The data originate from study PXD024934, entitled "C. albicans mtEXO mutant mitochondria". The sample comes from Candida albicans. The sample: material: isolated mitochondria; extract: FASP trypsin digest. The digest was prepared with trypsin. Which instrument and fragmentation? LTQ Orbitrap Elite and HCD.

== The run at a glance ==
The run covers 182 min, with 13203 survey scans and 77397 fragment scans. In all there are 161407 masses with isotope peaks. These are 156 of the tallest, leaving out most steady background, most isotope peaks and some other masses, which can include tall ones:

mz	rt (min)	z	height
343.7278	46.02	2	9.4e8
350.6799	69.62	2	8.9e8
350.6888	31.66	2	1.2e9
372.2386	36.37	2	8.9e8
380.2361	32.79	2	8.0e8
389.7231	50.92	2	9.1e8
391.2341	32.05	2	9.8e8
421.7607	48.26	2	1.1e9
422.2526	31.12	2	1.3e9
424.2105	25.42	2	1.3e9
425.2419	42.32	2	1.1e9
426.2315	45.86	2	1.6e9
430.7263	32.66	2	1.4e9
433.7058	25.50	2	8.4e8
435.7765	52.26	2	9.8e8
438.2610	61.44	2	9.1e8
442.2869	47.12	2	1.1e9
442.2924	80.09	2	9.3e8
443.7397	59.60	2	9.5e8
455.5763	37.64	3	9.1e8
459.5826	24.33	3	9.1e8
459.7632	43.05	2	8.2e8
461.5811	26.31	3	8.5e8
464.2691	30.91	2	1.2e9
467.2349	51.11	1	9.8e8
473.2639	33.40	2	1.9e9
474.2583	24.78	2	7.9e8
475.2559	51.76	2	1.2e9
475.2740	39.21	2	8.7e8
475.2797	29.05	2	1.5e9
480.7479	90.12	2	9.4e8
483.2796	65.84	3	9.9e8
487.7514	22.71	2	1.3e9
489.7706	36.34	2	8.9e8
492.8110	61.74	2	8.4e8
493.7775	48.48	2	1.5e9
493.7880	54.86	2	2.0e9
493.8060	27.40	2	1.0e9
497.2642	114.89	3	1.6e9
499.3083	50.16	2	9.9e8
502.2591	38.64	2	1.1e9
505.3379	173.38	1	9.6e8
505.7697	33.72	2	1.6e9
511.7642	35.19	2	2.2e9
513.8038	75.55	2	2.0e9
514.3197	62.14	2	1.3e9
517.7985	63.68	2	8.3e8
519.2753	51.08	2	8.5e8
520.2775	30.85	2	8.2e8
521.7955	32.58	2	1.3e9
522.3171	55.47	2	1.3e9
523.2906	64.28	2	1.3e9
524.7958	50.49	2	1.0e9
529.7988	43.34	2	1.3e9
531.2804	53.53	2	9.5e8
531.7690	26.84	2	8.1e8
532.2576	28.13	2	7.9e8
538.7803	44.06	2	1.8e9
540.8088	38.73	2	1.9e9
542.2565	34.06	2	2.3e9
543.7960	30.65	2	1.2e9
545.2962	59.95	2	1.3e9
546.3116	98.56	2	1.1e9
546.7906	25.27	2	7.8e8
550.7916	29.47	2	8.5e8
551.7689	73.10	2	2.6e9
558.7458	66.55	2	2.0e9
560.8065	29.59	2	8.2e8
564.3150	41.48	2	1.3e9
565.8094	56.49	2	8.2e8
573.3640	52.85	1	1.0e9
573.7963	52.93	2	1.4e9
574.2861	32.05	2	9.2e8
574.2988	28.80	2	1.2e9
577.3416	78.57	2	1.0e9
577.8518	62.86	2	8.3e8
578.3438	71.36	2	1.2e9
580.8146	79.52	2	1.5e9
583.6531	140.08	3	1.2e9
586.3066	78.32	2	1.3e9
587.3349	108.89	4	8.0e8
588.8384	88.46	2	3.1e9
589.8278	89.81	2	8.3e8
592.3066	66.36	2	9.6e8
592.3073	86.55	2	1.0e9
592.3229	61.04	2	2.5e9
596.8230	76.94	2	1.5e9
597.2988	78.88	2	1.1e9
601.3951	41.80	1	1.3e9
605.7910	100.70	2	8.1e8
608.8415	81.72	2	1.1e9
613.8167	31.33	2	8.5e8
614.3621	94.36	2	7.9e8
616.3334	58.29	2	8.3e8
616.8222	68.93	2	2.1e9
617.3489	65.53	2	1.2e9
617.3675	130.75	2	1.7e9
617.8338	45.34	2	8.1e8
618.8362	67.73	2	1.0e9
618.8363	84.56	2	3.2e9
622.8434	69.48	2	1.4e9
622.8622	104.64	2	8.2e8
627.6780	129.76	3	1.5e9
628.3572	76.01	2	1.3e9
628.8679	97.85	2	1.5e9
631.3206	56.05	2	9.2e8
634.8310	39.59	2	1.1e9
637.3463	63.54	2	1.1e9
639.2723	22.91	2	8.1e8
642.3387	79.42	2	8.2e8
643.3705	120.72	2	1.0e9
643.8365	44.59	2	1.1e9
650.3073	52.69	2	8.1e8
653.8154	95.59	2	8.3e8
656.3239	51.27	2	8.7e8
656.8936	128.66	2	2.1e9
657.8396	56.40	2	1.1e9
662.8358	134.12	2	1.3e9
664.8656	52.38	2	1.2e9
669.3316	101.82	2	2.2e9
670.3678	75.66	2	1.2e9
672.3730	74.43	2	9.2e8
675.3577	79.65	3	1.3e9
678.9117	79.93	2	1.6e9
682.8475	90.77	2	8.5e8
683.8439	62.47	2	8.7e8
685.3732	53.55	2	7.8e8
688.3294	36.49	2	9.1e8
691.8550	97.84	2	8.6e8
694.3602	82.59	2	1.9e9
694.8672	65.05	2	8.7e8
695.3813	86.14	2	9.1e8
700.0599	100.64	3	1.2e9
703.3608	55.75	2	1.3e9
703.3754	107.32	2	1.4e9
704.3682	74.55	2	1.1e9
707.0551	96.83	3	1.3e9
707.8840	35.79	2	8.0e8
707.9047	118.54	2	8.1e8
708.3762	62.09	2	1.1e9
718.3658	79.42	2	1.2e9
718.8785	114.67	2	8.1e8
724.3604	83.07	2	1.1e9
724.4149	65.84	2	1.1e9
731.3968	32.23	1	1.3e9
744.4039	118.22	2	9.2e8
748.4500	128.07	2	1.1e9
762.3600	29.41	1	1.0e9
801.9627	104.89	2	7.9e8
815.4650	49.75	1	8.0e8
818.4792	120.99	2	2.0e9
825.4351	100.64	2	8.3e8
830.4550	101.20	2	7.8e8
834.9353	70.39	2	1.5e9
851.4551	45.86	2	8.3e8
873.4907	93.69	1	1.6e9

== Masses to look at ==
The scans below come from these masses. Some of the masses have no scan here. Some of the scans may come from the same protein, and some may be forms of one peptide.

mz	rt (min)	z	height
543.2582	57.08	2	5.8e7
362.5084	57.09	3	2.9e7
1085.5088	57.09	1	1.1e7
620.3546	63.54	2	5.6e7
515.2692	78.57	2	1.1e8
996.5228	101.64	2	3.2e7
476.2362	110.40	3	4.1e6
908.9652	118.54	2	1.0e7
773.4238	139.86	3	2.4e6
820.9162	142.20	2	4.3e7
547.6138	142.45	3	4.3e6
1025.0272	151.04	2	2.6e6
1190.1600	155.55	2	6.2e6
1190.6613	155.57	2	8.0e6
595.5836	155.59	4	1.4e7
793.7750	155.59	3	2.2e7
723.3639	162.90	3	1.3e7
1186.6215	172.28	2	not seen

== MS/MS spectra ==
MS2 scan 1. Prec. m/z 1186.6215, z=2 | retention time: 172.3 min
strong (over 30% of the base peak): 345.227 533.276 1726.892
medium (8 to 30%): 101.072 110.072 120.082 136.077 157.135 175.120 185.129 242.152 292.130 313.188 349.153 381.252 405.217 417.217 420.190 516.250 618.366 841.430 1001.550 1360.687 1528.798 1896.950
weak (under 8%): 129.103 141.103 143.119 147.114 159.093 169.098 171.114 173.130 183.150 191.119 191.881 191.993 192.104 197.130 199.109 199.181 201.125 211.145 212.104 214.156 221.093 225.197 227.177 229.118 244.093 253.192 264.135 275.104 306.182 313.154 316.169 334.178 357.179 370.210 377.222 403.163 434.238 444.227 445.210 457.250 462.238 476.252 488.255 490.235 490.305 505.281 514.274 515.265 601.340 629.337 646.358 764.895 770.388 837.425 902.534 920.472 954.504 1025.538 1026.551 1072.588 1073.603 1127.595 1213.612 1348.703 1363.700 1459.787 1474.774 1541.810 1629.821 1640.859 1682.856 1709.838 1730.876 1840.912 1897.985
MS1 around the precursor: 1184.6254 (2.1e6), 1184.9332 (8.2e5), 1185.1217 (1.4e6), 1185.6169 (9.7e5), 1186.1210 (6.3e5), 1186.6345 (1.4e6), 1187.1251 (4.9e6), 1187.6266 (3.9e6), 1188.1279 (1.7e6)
Hits:
* AIQYGIPTPAFSTALAFYDGLR (99%)
Peak annotations: Q immonium = 101.072 | F immonium = 120.082 | Y immonium = 136.077 | internal-PA-CO = 141.103 | internal-GI-CO = 143.119 | a2 = 157.135 | internal-PA = 169.098 | internal-GI = 171.114 | y1 = 175.120 | internal-IP-CO = 183.150 | b2 = 185.129 | internal-PT = 199.109 | internal-IP = 211.145 | internal-IQ-CO = 214.156 | internal-YG = 221.093 | internal-IQ = 242.152 | internal-QY-CO = 264.135 | internal-QY = 292.130 | b3 = 313.188 | internal-PAF = 316.169 | internal-YGI = 334.178 | y3 = 345.227 | internal-QYG = 349.153 | internal-IQY = 405.217 | internal-TPAF = 417.217 | internal-IQYG = 462.238 | b4 = 476.252 | a5 = 505.281 | b5-H2O = 515.265 | b5-NH3 = 516.250 | b5 = 533.276 | a6 = 618.366 | b6-NH3 = 629.337 | b6 = 646.358 | y14^2+ = 764.895 | y6 = 770.388 | y7 = 841.430 | y17^2+ = 920.472 | y8 = 954.504 | y9 = 1025.538 | y9 M+1 = 1026.551 | y11 = 1213.612 | y12 = 1360.687 | y14 = 1528.798 | y15 = 1629.821 | y16-NH3 = 1709.838 | y16 = 1726.892 | y18 = 1896.950

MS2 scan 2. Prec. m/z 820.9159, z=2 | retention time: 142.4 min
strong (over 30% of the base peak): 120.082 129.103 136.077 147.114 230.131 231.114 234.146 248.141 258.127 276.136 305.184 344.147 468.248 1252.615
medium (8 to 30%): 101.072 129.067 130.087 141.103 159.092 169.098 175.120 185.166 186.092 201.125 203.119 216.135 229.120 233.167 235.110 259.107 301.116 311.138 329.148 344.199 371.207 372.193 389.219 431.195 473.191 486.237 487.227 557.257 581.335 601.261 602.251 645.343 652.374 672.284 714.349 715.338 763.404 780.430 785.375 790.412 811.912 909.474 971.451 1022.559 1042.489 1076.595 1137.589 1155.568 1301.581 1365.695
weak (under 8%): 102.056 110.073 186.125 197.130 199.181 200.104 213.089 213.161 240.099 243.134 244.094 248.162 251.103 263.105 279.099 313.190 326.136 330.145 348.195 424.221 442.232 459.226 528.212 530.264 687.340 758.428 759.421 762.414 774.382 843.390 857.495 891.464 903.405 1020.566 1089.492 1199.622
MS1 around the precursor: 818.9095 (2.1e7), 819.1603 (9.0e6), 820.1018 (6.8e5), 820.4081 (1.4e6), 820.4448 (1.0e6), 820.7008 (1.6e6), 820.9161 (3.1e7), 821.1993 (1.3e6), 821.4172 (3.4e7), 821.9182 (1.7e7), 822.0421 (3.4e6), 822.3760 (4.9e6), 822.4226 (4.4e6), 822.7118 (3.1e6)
Hits:
* QFIDDLEQALYASK (99%)
Peak annotations: a1 = 101.072 | E immonium = 102.056 | F immonium = 120.082 | y1-H2O = 129.103 | y1-NH3 = 130.087 | Y immonium = 136.077 | y1 = 147.114 | internal-QA = 200.104 | internal-ID-CO = 201.125 | y2-H2O = 216.135 | internal-ID = 229.120 | y2 = 234.146 | internal-YA = 235.110 | internal-LE = 243.134 | a2 = 248.141 | b2-H2O = 258.127 | b2-NH3 = 259.107 | b2 = 276.136 | y3 = 305.184 | internal-EQA-H2O = 311.138 | internal-QAL = 313.190 | internal-EQA = 329.148 | internal-IDD = 344.147 | internal-ALY = 348.195 | b3-H2O = 371.207 | b3-NH3 = 372.193 | b3 = 389.219 | internal-LEQA = 442.232 | y4 = 468.248 | b4-H2O = 486.237 | b4-NH3 = 487.227 | y5 = 581.335 | b5-H2O = 601.261 | b5-NH3 = 602.251 | y6 = 652.374 | b6-H2O = 714.349 | b6-NH3 = 715.338 | y7-H2O = 762.414 | y7-NH3 = 763.404 | y7 = 780.430 | precursor-H2O^2+ = 811.912 | b7-H2O = 843.390 | y8-H2O = 891.464 | y8 = 909.474 | b8-H2O = 971.451 | y9 = 1022.559 | b9-H2O = 1042.489 | y10 = 1137.589 | b10-H2O = 1155.568 | y11 = 1252.615 | y12 = 1365.695
Likely also present: EDLDFYVIPPFER, charge 2, m/z 820.41; its peaks: y1 = 175.120 | b4 = 473.191 | y5 = 645.343 | y6 = 758.428 | y7 = 857.495

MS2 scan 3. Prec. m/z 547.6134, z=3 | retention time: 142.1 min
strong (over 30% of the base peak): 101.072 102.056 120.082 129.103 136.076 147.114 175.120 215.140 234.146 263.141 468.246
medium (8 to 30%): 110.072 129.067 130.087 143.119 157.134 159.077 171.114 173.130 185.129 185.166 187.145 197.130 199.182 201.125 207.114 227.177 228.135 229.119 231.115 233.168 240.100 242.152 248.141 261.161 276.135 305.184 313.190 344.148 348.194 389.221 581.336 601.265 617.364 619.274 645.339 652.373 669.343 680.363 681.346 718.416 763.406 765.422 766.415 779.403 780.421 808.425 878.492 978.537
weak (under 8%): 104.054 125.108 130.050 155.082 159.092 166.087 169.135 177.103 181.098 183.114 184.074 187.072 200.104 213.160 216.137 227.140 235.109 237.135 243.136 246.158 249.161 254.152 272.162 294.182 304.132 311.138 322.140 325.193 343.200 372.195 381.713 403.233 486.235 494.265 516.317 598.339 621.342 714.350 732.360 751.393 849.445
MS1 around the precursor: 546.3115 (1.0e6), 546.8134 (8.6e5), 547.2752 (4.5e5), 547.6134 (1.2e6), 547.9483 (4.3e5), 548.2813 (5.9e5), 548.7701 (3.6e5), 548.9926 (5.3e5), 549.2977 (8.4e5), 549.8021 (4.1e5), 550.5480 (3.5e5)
The same neutral mass as scan 2, in a different charge state and at about the same time. The peaks in common include scan 2's b3, y1, y2, y3, y4, y5, y6 and y7.
Hits:
* QFIDDLEQALYASK (99%)
Peak annotations: a1 = 101.072 | E immonium = 102.056 | F immonium = 120.082 | y1-H2O = 129.103 | y1-NH3 = 130.087 | Y immonium = 136.076 | y1 = 147.114 | y2-H2O = 216.137 | y2 = 234.146 | a2 = 248.141 | b2 = 276.135 | internal-YAS-H2O = 304.132 | y3 = 305.184 | internal-QAL = 313.190 | internal-YAS = 322.140 | internal-IDD = 344.148 | internal-ALY = 348.194 | b3-NH3 = 372.195 | y7-H2O^2+ = 381.713 | b3 = 389.221 | y4 = 468.246 | b4-H2O = 486.235 | y5 = 581.336 | b5-H2O = 601.265 | b5 = 619.274 | y6 = 652.373 | b6-H2O = 714.350 | b6 = 732.360 | y7-NH3 = 763.406 | y7 = 780.421

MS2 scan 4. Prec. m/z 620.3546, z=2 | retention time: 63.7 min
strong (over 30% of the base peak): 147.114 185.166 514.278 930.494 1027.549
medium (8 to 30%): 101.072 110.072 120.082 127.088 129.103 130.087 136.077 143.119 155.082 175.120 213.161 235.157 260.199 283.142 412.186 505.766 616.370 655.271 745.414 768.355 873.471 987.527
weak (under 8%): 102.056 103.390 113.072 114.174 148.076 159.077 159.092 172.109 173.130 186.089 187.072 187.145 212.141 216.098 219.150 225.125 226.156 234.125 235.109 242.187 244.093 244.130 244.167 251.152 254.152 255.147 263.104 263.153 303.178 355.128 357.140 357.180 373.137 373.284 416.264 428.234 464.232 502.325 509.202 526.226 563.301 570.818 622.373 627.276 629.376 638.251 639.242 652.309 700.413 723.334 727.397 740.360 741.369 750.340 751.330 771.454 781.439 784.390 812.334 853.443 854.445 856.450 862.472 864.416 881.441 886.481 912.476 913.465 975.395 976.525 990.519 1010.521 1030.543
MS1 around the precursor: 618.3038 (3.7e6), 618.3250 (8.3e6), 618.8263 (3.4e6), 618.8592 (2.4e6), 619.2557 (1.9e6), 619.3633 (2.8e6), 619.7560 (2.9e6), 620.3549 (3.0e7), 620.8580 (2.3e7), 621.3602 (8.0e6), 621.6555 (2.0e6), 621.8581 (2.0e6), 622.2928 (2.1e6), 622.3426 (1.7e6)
Hits:
* VLPGQENELLK (99%)
Peak annotations: Q immonium = 101.072 | E immonium = 102.056 | internal-PG-CO = 127.088 | y1-H2O = 129.103 | y1-NH3 = 130.087 | y1 = 147.114 | internal-PG = 155.082 | a2 = 185.166 | internal-GQ = 186.089 | b2 = 213.161 | internal-EN-CO = 216.098 | y2-H2O = 242.187 | internal-EN = 244.093 | y2 = 260.199 | internal-PGQ = 283.142 | internal-ENE-H2O = 355.128 | internal-NEL = 357.180 | internal-ENE = 373.137 | y3 = 373.284 | internal-PGQE = 412.186 | y7-H2O^2+ = 428.234 | y4 = 502.325 | y9-NH3^2+ = 505.766 | y9^2+ = 514.278 | internal-PGQEN = 526.226 | y10^2+ = 570.818 | y5 = 616.370 | internal-PGQENE = 655.271 | y6-H2O = 727.397 | y6 = 745.414 | y7-NH3 = 856.450 | y7 = 873.471 | y8-H2O = 912.476 | y8-NH3 = 913.465 | y8 = 930.494 | y9-NH3 = 1010.521 | y9 = 1027.549

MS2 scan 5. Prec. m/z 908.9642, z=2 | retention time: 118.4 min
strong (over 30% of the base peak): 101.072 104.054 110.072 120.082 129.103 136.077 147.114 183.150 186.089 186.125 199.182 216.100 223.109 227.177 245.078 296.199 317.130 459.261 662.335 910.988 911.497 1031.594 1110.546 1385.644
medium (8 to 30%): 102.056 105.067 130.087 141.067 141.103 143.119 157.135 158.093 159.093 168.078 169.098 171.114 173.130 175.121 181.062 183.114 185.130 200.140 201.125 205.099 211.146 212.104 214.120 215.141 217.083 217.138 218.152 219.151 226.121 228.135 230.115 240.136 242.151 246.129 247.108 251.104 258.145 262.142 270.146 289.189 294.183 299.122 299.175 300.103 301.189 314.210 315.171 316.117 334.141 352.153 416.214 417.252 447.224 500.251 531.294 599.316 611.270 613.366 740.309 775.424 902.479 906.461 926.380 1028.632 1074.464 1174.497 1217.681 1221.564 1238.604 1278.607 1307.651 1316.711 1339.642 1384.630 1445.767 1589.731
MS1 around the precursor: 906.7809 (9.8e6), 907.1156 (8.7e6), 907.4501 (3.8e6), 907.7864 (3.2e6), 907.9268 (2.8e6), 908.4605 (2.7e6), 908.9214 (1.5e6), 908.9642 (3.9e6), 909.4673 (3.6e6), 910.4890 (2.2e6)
Hits:
* IISYTQGFMLMNQAAK with an M+1 precursor (99%)
Peak annotations: Q immonium = 101.072 | M immonium = 104.054 | F immonium = 120.082 | y1-H2O = 129.103 | y1-NH3 = 130.087 | Y immonium = 136.077 | y1 = 147.114 | a2 = 199.182 | y2-H2O = 200.140 | y2-NH3 = 201.125 | y2 = 218.152 | b2 = 227.177 | y3 = 289.189 | b3-H2O = 296.199 | b3 = 314.210 | internal-SYT-H2O = 334.141 | internal-SYT = 352.153 | y4 = 417.252 | b4-H2O = 459.261 | y5 = 531.294 | y6 = 662.335 | y7 = 775.424 | y8 = 906.461 | y10 = 1110.546 | y11 = 1238.604

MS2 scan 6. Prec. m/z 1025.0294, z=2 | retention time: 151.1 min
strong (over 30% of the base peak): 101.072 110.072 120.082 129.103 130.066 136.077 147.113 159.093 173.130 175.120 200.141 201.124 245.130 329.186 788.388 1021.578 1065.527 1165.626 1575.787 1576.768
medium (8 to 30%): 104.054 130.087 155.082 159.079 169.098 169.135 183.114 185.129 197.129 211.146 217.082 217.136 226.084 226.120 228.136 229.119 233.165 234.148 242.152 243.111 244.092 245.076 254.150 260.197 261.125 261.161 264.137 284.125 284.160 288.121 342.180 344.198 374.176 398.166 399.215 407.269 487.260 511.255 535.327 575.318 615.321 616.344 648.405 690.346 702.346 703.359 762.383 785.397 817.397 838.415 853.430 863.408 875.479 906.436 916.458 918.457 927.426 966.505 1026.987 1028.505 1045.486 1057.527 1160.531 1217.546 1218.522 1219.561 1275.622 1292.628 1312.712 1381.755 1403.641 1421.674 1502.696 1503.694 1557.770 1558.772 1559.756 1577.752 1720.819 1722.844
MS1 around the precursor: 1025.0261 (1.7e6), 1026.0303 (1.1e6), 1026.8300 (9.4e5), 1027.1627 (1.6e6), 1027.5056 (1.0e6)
Hits:
* SLQYGSTFGSPEFLQFIK (99%)
Peak annotations: Q immonium = 101.072 | F immonium = 120.082 | y1-H2O = 129.103 | y1-NH3 = 130.087 | Y immonium = 136.077 | y1 = 147.113 | a2 = 173.130 | b2-H2O = 183.114 | b2 = 201.124 | y2 = 260.197 | b3 = 329.186 | internal-PEF = 374.176 | y3 = 407.269 | internal-PEFL = 487.260 | y4 = 535.327 | internal-PEFLQ = 615.321 | y5 = 648.405 | internal-PEFLQF = 762.383 | y16-NH3^2+ = 916.458 | y8 = 1021.578 | y10 = 1165.626 | y11 = 1312.712 | y14 = 1557.770 | y14 M+1 = 1558.772

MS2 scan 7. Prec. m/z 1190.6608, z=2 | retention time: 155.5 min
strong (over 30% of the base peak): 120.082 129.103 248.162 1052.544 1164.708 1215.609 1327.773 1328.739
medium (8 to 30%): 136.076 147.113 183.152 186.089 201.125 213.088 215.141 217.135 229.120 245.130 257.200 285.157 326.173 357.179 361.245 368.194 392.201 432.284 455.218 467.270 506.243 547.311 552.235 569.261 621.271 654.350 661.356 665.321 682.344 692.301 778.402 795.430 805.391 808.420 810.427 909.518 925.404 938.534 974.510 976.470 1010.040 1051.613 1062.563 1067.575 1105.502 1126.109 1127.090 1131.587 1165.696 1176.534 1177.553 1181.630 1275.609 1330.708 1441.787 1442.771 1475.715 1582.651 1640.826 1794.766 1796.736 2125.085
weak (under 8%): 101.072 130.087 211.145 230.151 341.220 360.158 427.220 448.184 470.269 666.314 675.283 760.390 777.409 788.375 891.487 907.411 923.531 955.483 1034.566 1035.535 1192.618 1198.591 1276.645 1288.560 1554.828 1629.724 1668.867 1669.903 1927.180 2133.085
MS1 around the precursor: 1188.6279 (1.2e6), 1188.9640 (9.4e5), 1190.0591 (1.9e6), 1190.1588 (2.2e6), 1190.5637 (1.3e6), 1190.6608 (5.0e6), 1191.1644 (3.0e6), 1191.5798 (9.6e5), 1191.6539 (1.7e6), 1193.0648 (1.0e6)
Hits:
* KKPDLENLLLYPFFNDAITK with an M+1 precursor (99%)
Peak annotations: F immonium = 120.082 | y1-H2O = 129.103 | y1-NH3 = 130.087 | Y immonium = 136.076 | y1 = 147.113 | y2-H2O = 230.151 | y2 = 248.162 | b2 = 257.200 | internal-PDL = 326.173 | internal-NLL = 341.220 | internal-LEN = 357.179 | y3 = 361.245 | internal-PFF = 392.201 | y4 = 432.284 | internal-FNDA = 448.184 | internal-PDLE = 455.218 | internal-PFFN = 506.243 | y5 = 547.311 | internal-PDLEN = 569.261 | internal-PFFND = 621.271 | y6 = 661.356 | internal-PDLENL = 682.344 | y7 = 808.420 | b8 = 938.534 | y8 = 955.483 | b16^2+ = 974.510 | b17^2+ = 1010.040 | y9-NH3 = 1035.535 | b9 = 1051.613 | y9 = 1052.544 | y19^2+ = 1126.109 | b10 = 1164.708 | precursor-NH3^2+ = 1181.630 | y10-NH3 = 1198.591 | y10 = 1215.609 | b11 = 1327.773 | y12 = 1441.787

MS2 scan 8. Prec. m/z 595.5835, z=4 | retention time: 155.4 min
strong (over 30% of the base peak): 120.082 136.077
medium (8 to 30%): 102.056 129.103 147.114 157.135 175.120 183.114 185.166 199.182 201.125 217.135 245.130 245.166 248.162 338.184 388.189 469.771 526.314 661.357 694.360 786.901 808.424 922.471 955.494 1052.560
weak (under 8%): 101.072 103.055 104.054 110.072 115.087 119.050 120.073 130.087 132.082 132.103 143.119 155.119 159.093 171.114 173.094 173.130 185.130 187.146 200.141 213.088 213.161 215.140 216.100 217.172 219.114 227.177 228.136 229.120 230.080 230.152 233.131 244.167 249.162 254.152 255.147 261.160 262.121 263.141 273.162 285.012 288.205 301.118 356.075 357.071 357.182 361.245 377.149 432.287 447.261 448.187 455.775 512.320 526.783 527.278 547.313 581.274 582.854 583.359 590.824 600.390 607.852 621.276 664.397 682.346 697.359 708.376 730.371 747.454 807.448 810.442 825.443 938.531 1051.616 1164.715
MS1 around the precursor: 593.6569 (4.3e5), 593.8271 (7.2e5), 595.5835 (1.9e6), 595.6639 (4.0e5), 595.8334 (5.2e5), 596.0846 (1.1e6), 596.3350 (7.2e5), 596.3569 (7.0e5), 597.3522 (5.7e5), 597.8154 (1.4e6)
Hits:
* KKPDLENLLLYPFFNDAITK (99%)
Peak annotations: E immonium = 102.056 | F immonium = 120.082 | b2^2+ = 129.103 | y1-NH3 = 130.087 | Y immonium = 136.077 | y1 = 147.114 | internal-AI-CO = 157.135 | internal-AI = 185.130 | internal-IT-CO = 187.146 | internal-LL-CO = 199.182 | internal-NL-CO = 200.141 | internal-DL-CO = 201.125 | internal-PD = 213.088 | internal-IT = 215.140 | internal-PF-CO = 217.135 | internal-LL = 227.177 | internal-NL = 228.136 | internal-DL = 229.120 | internal-ND = 230.080 | y2-H2O = 230.152 | internal-PF = 245.130 | y2 = 248.162 | internal-FN = 262.121 | internal-NDA = 301.118 | internal-LEN = 357.182 | y3 = 361.245 | internal-FND = 377.149 | y4 = 432.287 | internal-FNDA = 448.187 | b8^2+ = 469.771 | b9^2+ = 526.314 | y9^2+ = 526.783 | y5 = 547.313 | b10^2+ = 582.854 | y6 = 661.357 | b11^2+ = 664.397 | internal-PDLENL = 682.346 | b7-H2O = 807.448 | y7 = 808.424 | b7 = 825.443 | b8 = 938.531 | y8 = 955.494 | b9 = 1051.616 | y9 = 1052.560 | b10 = 1164.715

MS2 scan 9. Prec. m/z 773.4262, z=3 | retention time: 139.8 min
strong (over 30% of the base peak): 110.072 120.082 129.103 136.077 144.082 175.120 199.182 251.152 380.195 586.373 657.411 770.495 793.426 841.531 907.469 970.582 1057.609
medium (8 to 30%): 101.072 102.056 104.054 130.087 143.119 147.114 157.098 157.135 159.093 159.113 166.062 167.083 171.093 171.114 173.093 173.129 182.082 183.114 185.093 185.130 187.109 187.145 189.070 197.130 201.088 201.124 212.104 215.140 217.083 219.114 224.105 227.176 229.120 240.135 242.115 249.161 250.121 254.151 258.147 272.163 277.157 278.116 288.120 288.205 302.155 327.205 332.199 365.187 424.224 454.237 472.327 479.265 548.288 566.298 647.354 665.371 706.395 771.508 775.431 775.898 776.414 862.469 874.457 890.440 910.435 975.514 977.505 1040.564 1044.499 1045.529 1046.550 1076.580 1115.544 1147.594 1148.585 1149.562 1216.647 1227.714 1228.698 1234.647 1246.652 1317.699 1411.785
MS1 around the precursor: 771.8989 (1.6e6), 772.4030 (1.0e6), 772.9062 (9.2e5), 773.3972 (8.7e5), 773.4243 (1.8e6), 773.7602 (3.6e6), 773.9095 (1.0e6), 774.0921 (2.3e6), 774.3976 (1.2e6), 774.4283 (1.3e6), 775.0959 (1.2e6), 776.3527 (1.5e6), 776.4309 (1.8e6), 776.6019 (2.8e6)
Hits:
* LHEVSVQNPSGLSEALANALLR (99%)
Peak annotations: Q immonium = 101.072 | E immonium = 102.056 | H immonium = 110.072 | y1 = 175.120 | internal-PSG-H2O = 224.105 | b4^2+ = 240.135 | internal-PSG = 242.115 | b2 = 251.152 | internal-SGL = 258.147 | internal-SEA = 288.120 | y2 = 288.205 | b3 = 380.195 | b8^2+ = 454.237 | y4 = 472.327 | b4 = 479.265 | b5-H2O = 548.288 | b5 = 566.298 | y5 = 586.373 | b6-H2O = 647.354 | y6 = 657.411 | b6 = 665.371 | y7 = 770.495 | b7 = 793.426 | y8 = 841.531 | b8-NH3 = 890.440 | b8 = 907.469 | y9 = 970.582 | y10 = 1057.609 | b11 = 1148.585 | y12 = 1227.714

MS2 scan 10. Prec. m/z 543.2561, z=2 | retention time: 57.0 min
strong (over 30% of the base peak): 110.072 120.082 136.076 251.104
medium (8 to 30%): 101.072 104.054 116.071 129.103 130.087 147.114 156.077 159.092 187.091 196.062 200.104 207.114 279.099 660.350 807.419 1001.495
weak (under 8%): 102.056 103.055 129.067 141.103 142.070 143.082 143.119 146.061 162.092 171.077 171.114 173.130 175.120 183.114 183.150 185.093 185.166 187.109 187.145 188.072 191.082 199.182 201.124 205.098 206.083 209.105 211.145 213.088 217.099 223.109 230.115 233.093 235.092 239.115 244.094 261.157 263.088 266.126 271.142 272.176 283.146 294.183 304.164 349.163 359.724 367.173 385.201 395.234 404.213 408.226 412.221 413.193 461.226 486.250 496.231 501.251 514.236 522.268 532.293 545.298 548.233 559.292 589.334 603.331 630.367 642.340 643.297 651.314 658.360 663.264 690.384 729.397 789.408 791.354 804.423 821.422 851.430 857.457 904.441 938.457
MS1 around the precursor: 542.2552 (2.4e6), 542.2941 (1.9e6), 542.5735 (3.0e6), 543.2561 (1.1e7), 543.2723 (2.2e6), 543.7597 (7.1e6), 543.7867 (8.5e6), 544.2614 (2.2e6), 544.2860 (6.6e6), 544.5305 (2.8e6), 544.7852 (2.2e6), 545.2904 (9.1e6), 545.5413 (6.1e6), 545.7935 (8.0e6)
Hits:
* DYFGAHTFK (90%)
Peak annotations: internal-GA-CO = 101.072 | H immonium = 110.072 | F immonium = 120.082 | internal-GA = 129.067 | y1-H2O = 129.103 | y1-NH3 = 130.087 | Y immonium = 136.076 | y1 = 147.114 | internal-FG = 205.098 | internal-AH = 209.105 | internal-HT = 239.115 | a2 = 251.104 | internal-GAH = 266.126 | b2 = 279.099 | y2 = 294.183 | internal-GAHT = 367.173 | y3 = 395.234 | y7^2+ = 404.213 | internal-FGAH = 413.193 | y4 = 532.293 | y5 = 603.331 | y6-H2O = 642.340 | y6 = 660.350 | y7-H2O = 789.408 | y7 = 807.419
Likely also present: FSSIENFNK, charge 2, m/z 543.27; its peaks: y2 = 261.157 | y3 = 408.226 | y4 = 522.268 | y5 = 651.314 | y7 = 851.430 | y8 = 938.457

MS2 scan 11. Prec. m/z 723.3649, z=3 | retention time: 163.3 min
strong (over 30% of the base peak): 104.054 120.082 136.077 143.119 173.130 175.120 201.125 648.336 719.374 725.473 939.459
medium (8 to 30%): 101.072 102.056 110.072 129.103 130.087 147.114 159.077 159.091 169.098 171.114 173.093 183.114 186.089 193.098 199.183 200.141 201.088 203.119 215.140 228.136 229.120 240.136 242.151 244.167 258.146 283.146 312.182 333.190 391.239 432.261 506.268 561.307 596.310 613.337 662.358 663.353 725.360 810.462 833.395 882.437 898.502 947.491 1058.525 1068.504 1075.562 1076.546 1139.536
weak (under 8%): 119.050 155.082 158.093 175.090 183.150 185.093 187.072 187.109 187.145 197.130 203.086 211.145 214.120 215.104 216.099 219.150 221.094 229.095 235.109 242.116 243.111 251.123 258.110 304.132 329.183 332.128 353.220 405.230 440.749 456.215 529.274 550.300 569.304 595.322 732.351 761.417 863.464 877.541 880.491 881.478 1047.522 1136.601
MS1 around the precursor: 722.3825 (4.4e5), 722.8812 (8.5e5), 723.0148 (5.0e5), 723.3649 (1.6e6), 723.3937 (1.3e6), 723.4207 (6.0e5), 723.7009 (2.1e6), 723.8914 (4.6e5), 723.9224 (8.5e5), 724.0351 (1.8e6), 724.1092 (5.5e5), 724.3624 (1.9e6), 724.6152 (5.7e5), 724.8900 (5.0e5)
Hits: no reliable match

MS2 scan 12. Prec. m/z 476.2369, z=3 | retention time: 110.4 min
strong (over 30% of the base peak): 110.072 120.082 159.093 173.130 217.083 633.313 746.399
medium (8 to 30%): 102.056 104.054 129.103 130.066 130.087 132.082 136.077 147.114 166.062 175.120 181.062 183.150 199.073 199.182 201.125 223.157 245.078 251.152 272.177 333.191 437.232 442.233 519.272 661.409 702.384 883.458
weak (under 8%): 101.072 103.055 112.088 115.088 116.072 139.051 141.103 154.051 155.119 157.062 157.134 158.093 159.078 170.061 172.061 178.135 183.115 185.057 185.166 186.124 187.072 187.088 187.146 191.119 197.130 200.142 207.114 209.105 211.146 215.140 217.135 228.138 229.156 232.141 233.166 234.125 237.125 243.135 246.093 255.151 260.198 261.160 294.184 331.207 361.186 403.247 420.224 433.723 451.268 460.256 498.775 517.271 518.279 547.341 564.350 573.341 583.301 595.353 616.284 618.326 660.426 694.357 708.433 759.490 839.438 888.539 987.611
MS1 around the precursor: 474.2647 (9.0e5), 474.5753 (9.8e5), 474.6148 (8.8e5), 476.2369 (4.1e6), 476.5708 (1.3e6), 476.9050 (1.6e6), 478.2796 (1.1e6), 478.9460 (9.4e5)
Hits:
* DEWIHINWTGR (99%)
Peak annotations: E immonium = 102.056 | H immonium = 110.072 | R-NH3 immonium = 112.088 | y1-NH3 = 158.093 | W immonium = 159.093 | y1 = 175.120 | a2 = 217.083 | y2 = 232.141 | b2 = 245.078 | y3 = 333.191 | y7-NH3^2+ = 433.723 | internal-WIH = 437.232 | y7^2+ = 442.233 | y8^2+ = 498.775 | y4 = 519.272 | y9-NH3^2+ = 583.301 | y5-NH3 = 616.284 | y5 = 633.313 | y6 = 746.399 | y7 = 883.458

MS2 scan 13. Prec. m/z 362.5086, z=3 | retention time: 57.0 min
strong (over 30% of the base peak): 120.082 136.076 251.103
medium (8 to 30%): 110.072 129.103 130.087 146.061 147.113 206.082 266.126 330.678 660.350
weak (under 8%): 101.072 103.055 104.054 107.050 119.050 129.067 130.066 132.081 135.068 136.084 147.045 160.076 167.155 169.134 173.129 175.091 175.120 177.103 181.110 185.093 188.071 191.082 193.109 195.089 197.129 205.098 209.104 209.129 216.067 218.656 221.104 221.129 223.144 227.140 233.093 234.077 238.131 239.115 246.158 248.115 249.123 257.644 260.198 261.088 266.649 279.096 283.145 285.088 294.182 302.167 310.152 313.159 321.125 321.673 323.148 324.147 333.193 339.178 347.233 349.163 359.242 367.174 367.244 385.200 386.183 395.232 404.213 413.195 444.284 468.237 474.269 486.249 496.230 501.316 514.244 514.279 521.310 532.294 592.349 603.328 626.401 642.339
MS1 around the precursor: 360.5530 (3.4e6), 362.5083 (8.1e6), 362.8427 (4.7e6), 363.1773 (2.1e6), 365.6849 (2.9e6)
The same neutral mass as scan 10, at another charge and at about the same time. Recurring here: that scan's b2, y1, y2, y3, y4, y5, y6 and y7^2+.
Hits:
* DYFGAHTFK (99%)
Peak annotations: internal-GA-CO = 101.072 | H immonium = 110.072 | F immonium = 120.082 | internal-GA = 129.067 | y1-H2O = 129.103 | y1-NH3 = 130.087 | Y immonium = 136.076 | y1 = 147.113 | internal-FG-CO = 177.103 | internal-AH-CO = 181.110 | internal-FG = 205.098 | internal-AH = 209.104 | internal-HT-H2O = 221.104 | internal-TF-CO = 221.129 | internal-HT = 239.115 | internal-TF = 249.123 | a2 = 251.103 | y4-H2O^2+ = 257.644 | b2-H2O = 261.088 | internal-GAH = 266.126 | y4^2+ = 266.649 | b2 = 279.096 | y2 = 294.182 | y5^2+ = 302.167 | internal-AHT = 310.152 | y6-H2O^2+ = 321.673 | y6^2+ = 330.678 | internal-GAHT = 367.174 | internal-HTF = 386.183 | y3 = 395.232 | y7^2+ = 404.213 | internal-FGAH = 413.195 | y4-H2O = 514.279 | y4 = 532.294 | y5 = 603.328 | y6-H2O = 642.339 | y6 = 660.350

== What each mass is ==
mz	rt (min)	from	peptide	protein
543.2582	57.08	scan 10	DYFGAHTFK	DOR14
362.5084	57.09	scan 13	DYFGAHTFK	DOR14
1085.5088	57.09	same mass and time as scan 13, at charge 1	DYFGAHTFK	DOR14
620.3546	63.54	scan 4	VLPGQENELLK	DOR14
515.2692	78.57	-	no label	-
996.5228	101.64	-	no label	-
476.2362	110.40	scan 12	DEWIHINWTGR	DOR14
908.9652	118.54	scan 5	IISYTQGFMLMNQAAK with an M+1 precursor	DOR14
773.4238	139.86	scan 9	LHEVSVQNPSGLSEALANALLR	ARO8
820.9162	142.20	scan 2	QFIDDLEQALYASK	DOR14
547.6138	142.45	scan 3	QFIDDLEQALYASK	DOR14
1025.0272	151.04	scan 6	SLQYGSTFGSPEFLQFIK	ARO8
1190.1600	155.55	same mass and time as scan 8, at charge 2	KKPDLENLLLYPFFNDAITK	DOR14
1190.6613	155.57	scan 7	KKPDLENLLLYPFFNDAITK with an M+1 precursor	DOR14
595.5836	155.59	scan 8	KKPDLENLLLYPFFNDAITK	DOR14
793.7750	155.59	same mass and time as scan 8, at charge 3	KKPDLENLLLYPFFNDAITK	DOR14
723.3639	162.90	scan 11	no label	-
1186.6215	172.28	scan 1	AIQYGIPTPAFSTALAFYDGLR	DOR14

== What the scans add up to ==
- Scans 1, 2, 3, 4, 5, 7, 8, 10, 12 and 13: 7 peptides of 6-phosphogluconate dehydrogenase, decarboxylating (DOR14, O13287). These scans cover residues 345-374, 409-428, 440-461, 475-494 and 496-506 of its 517 residues.
- Scans 6 and 9: 2 peptides of aromatic-amino-acid transaminase (ARO8, A0A1D8PG20). These scans cover residues 102-119 and 324-345 of its 491 residues.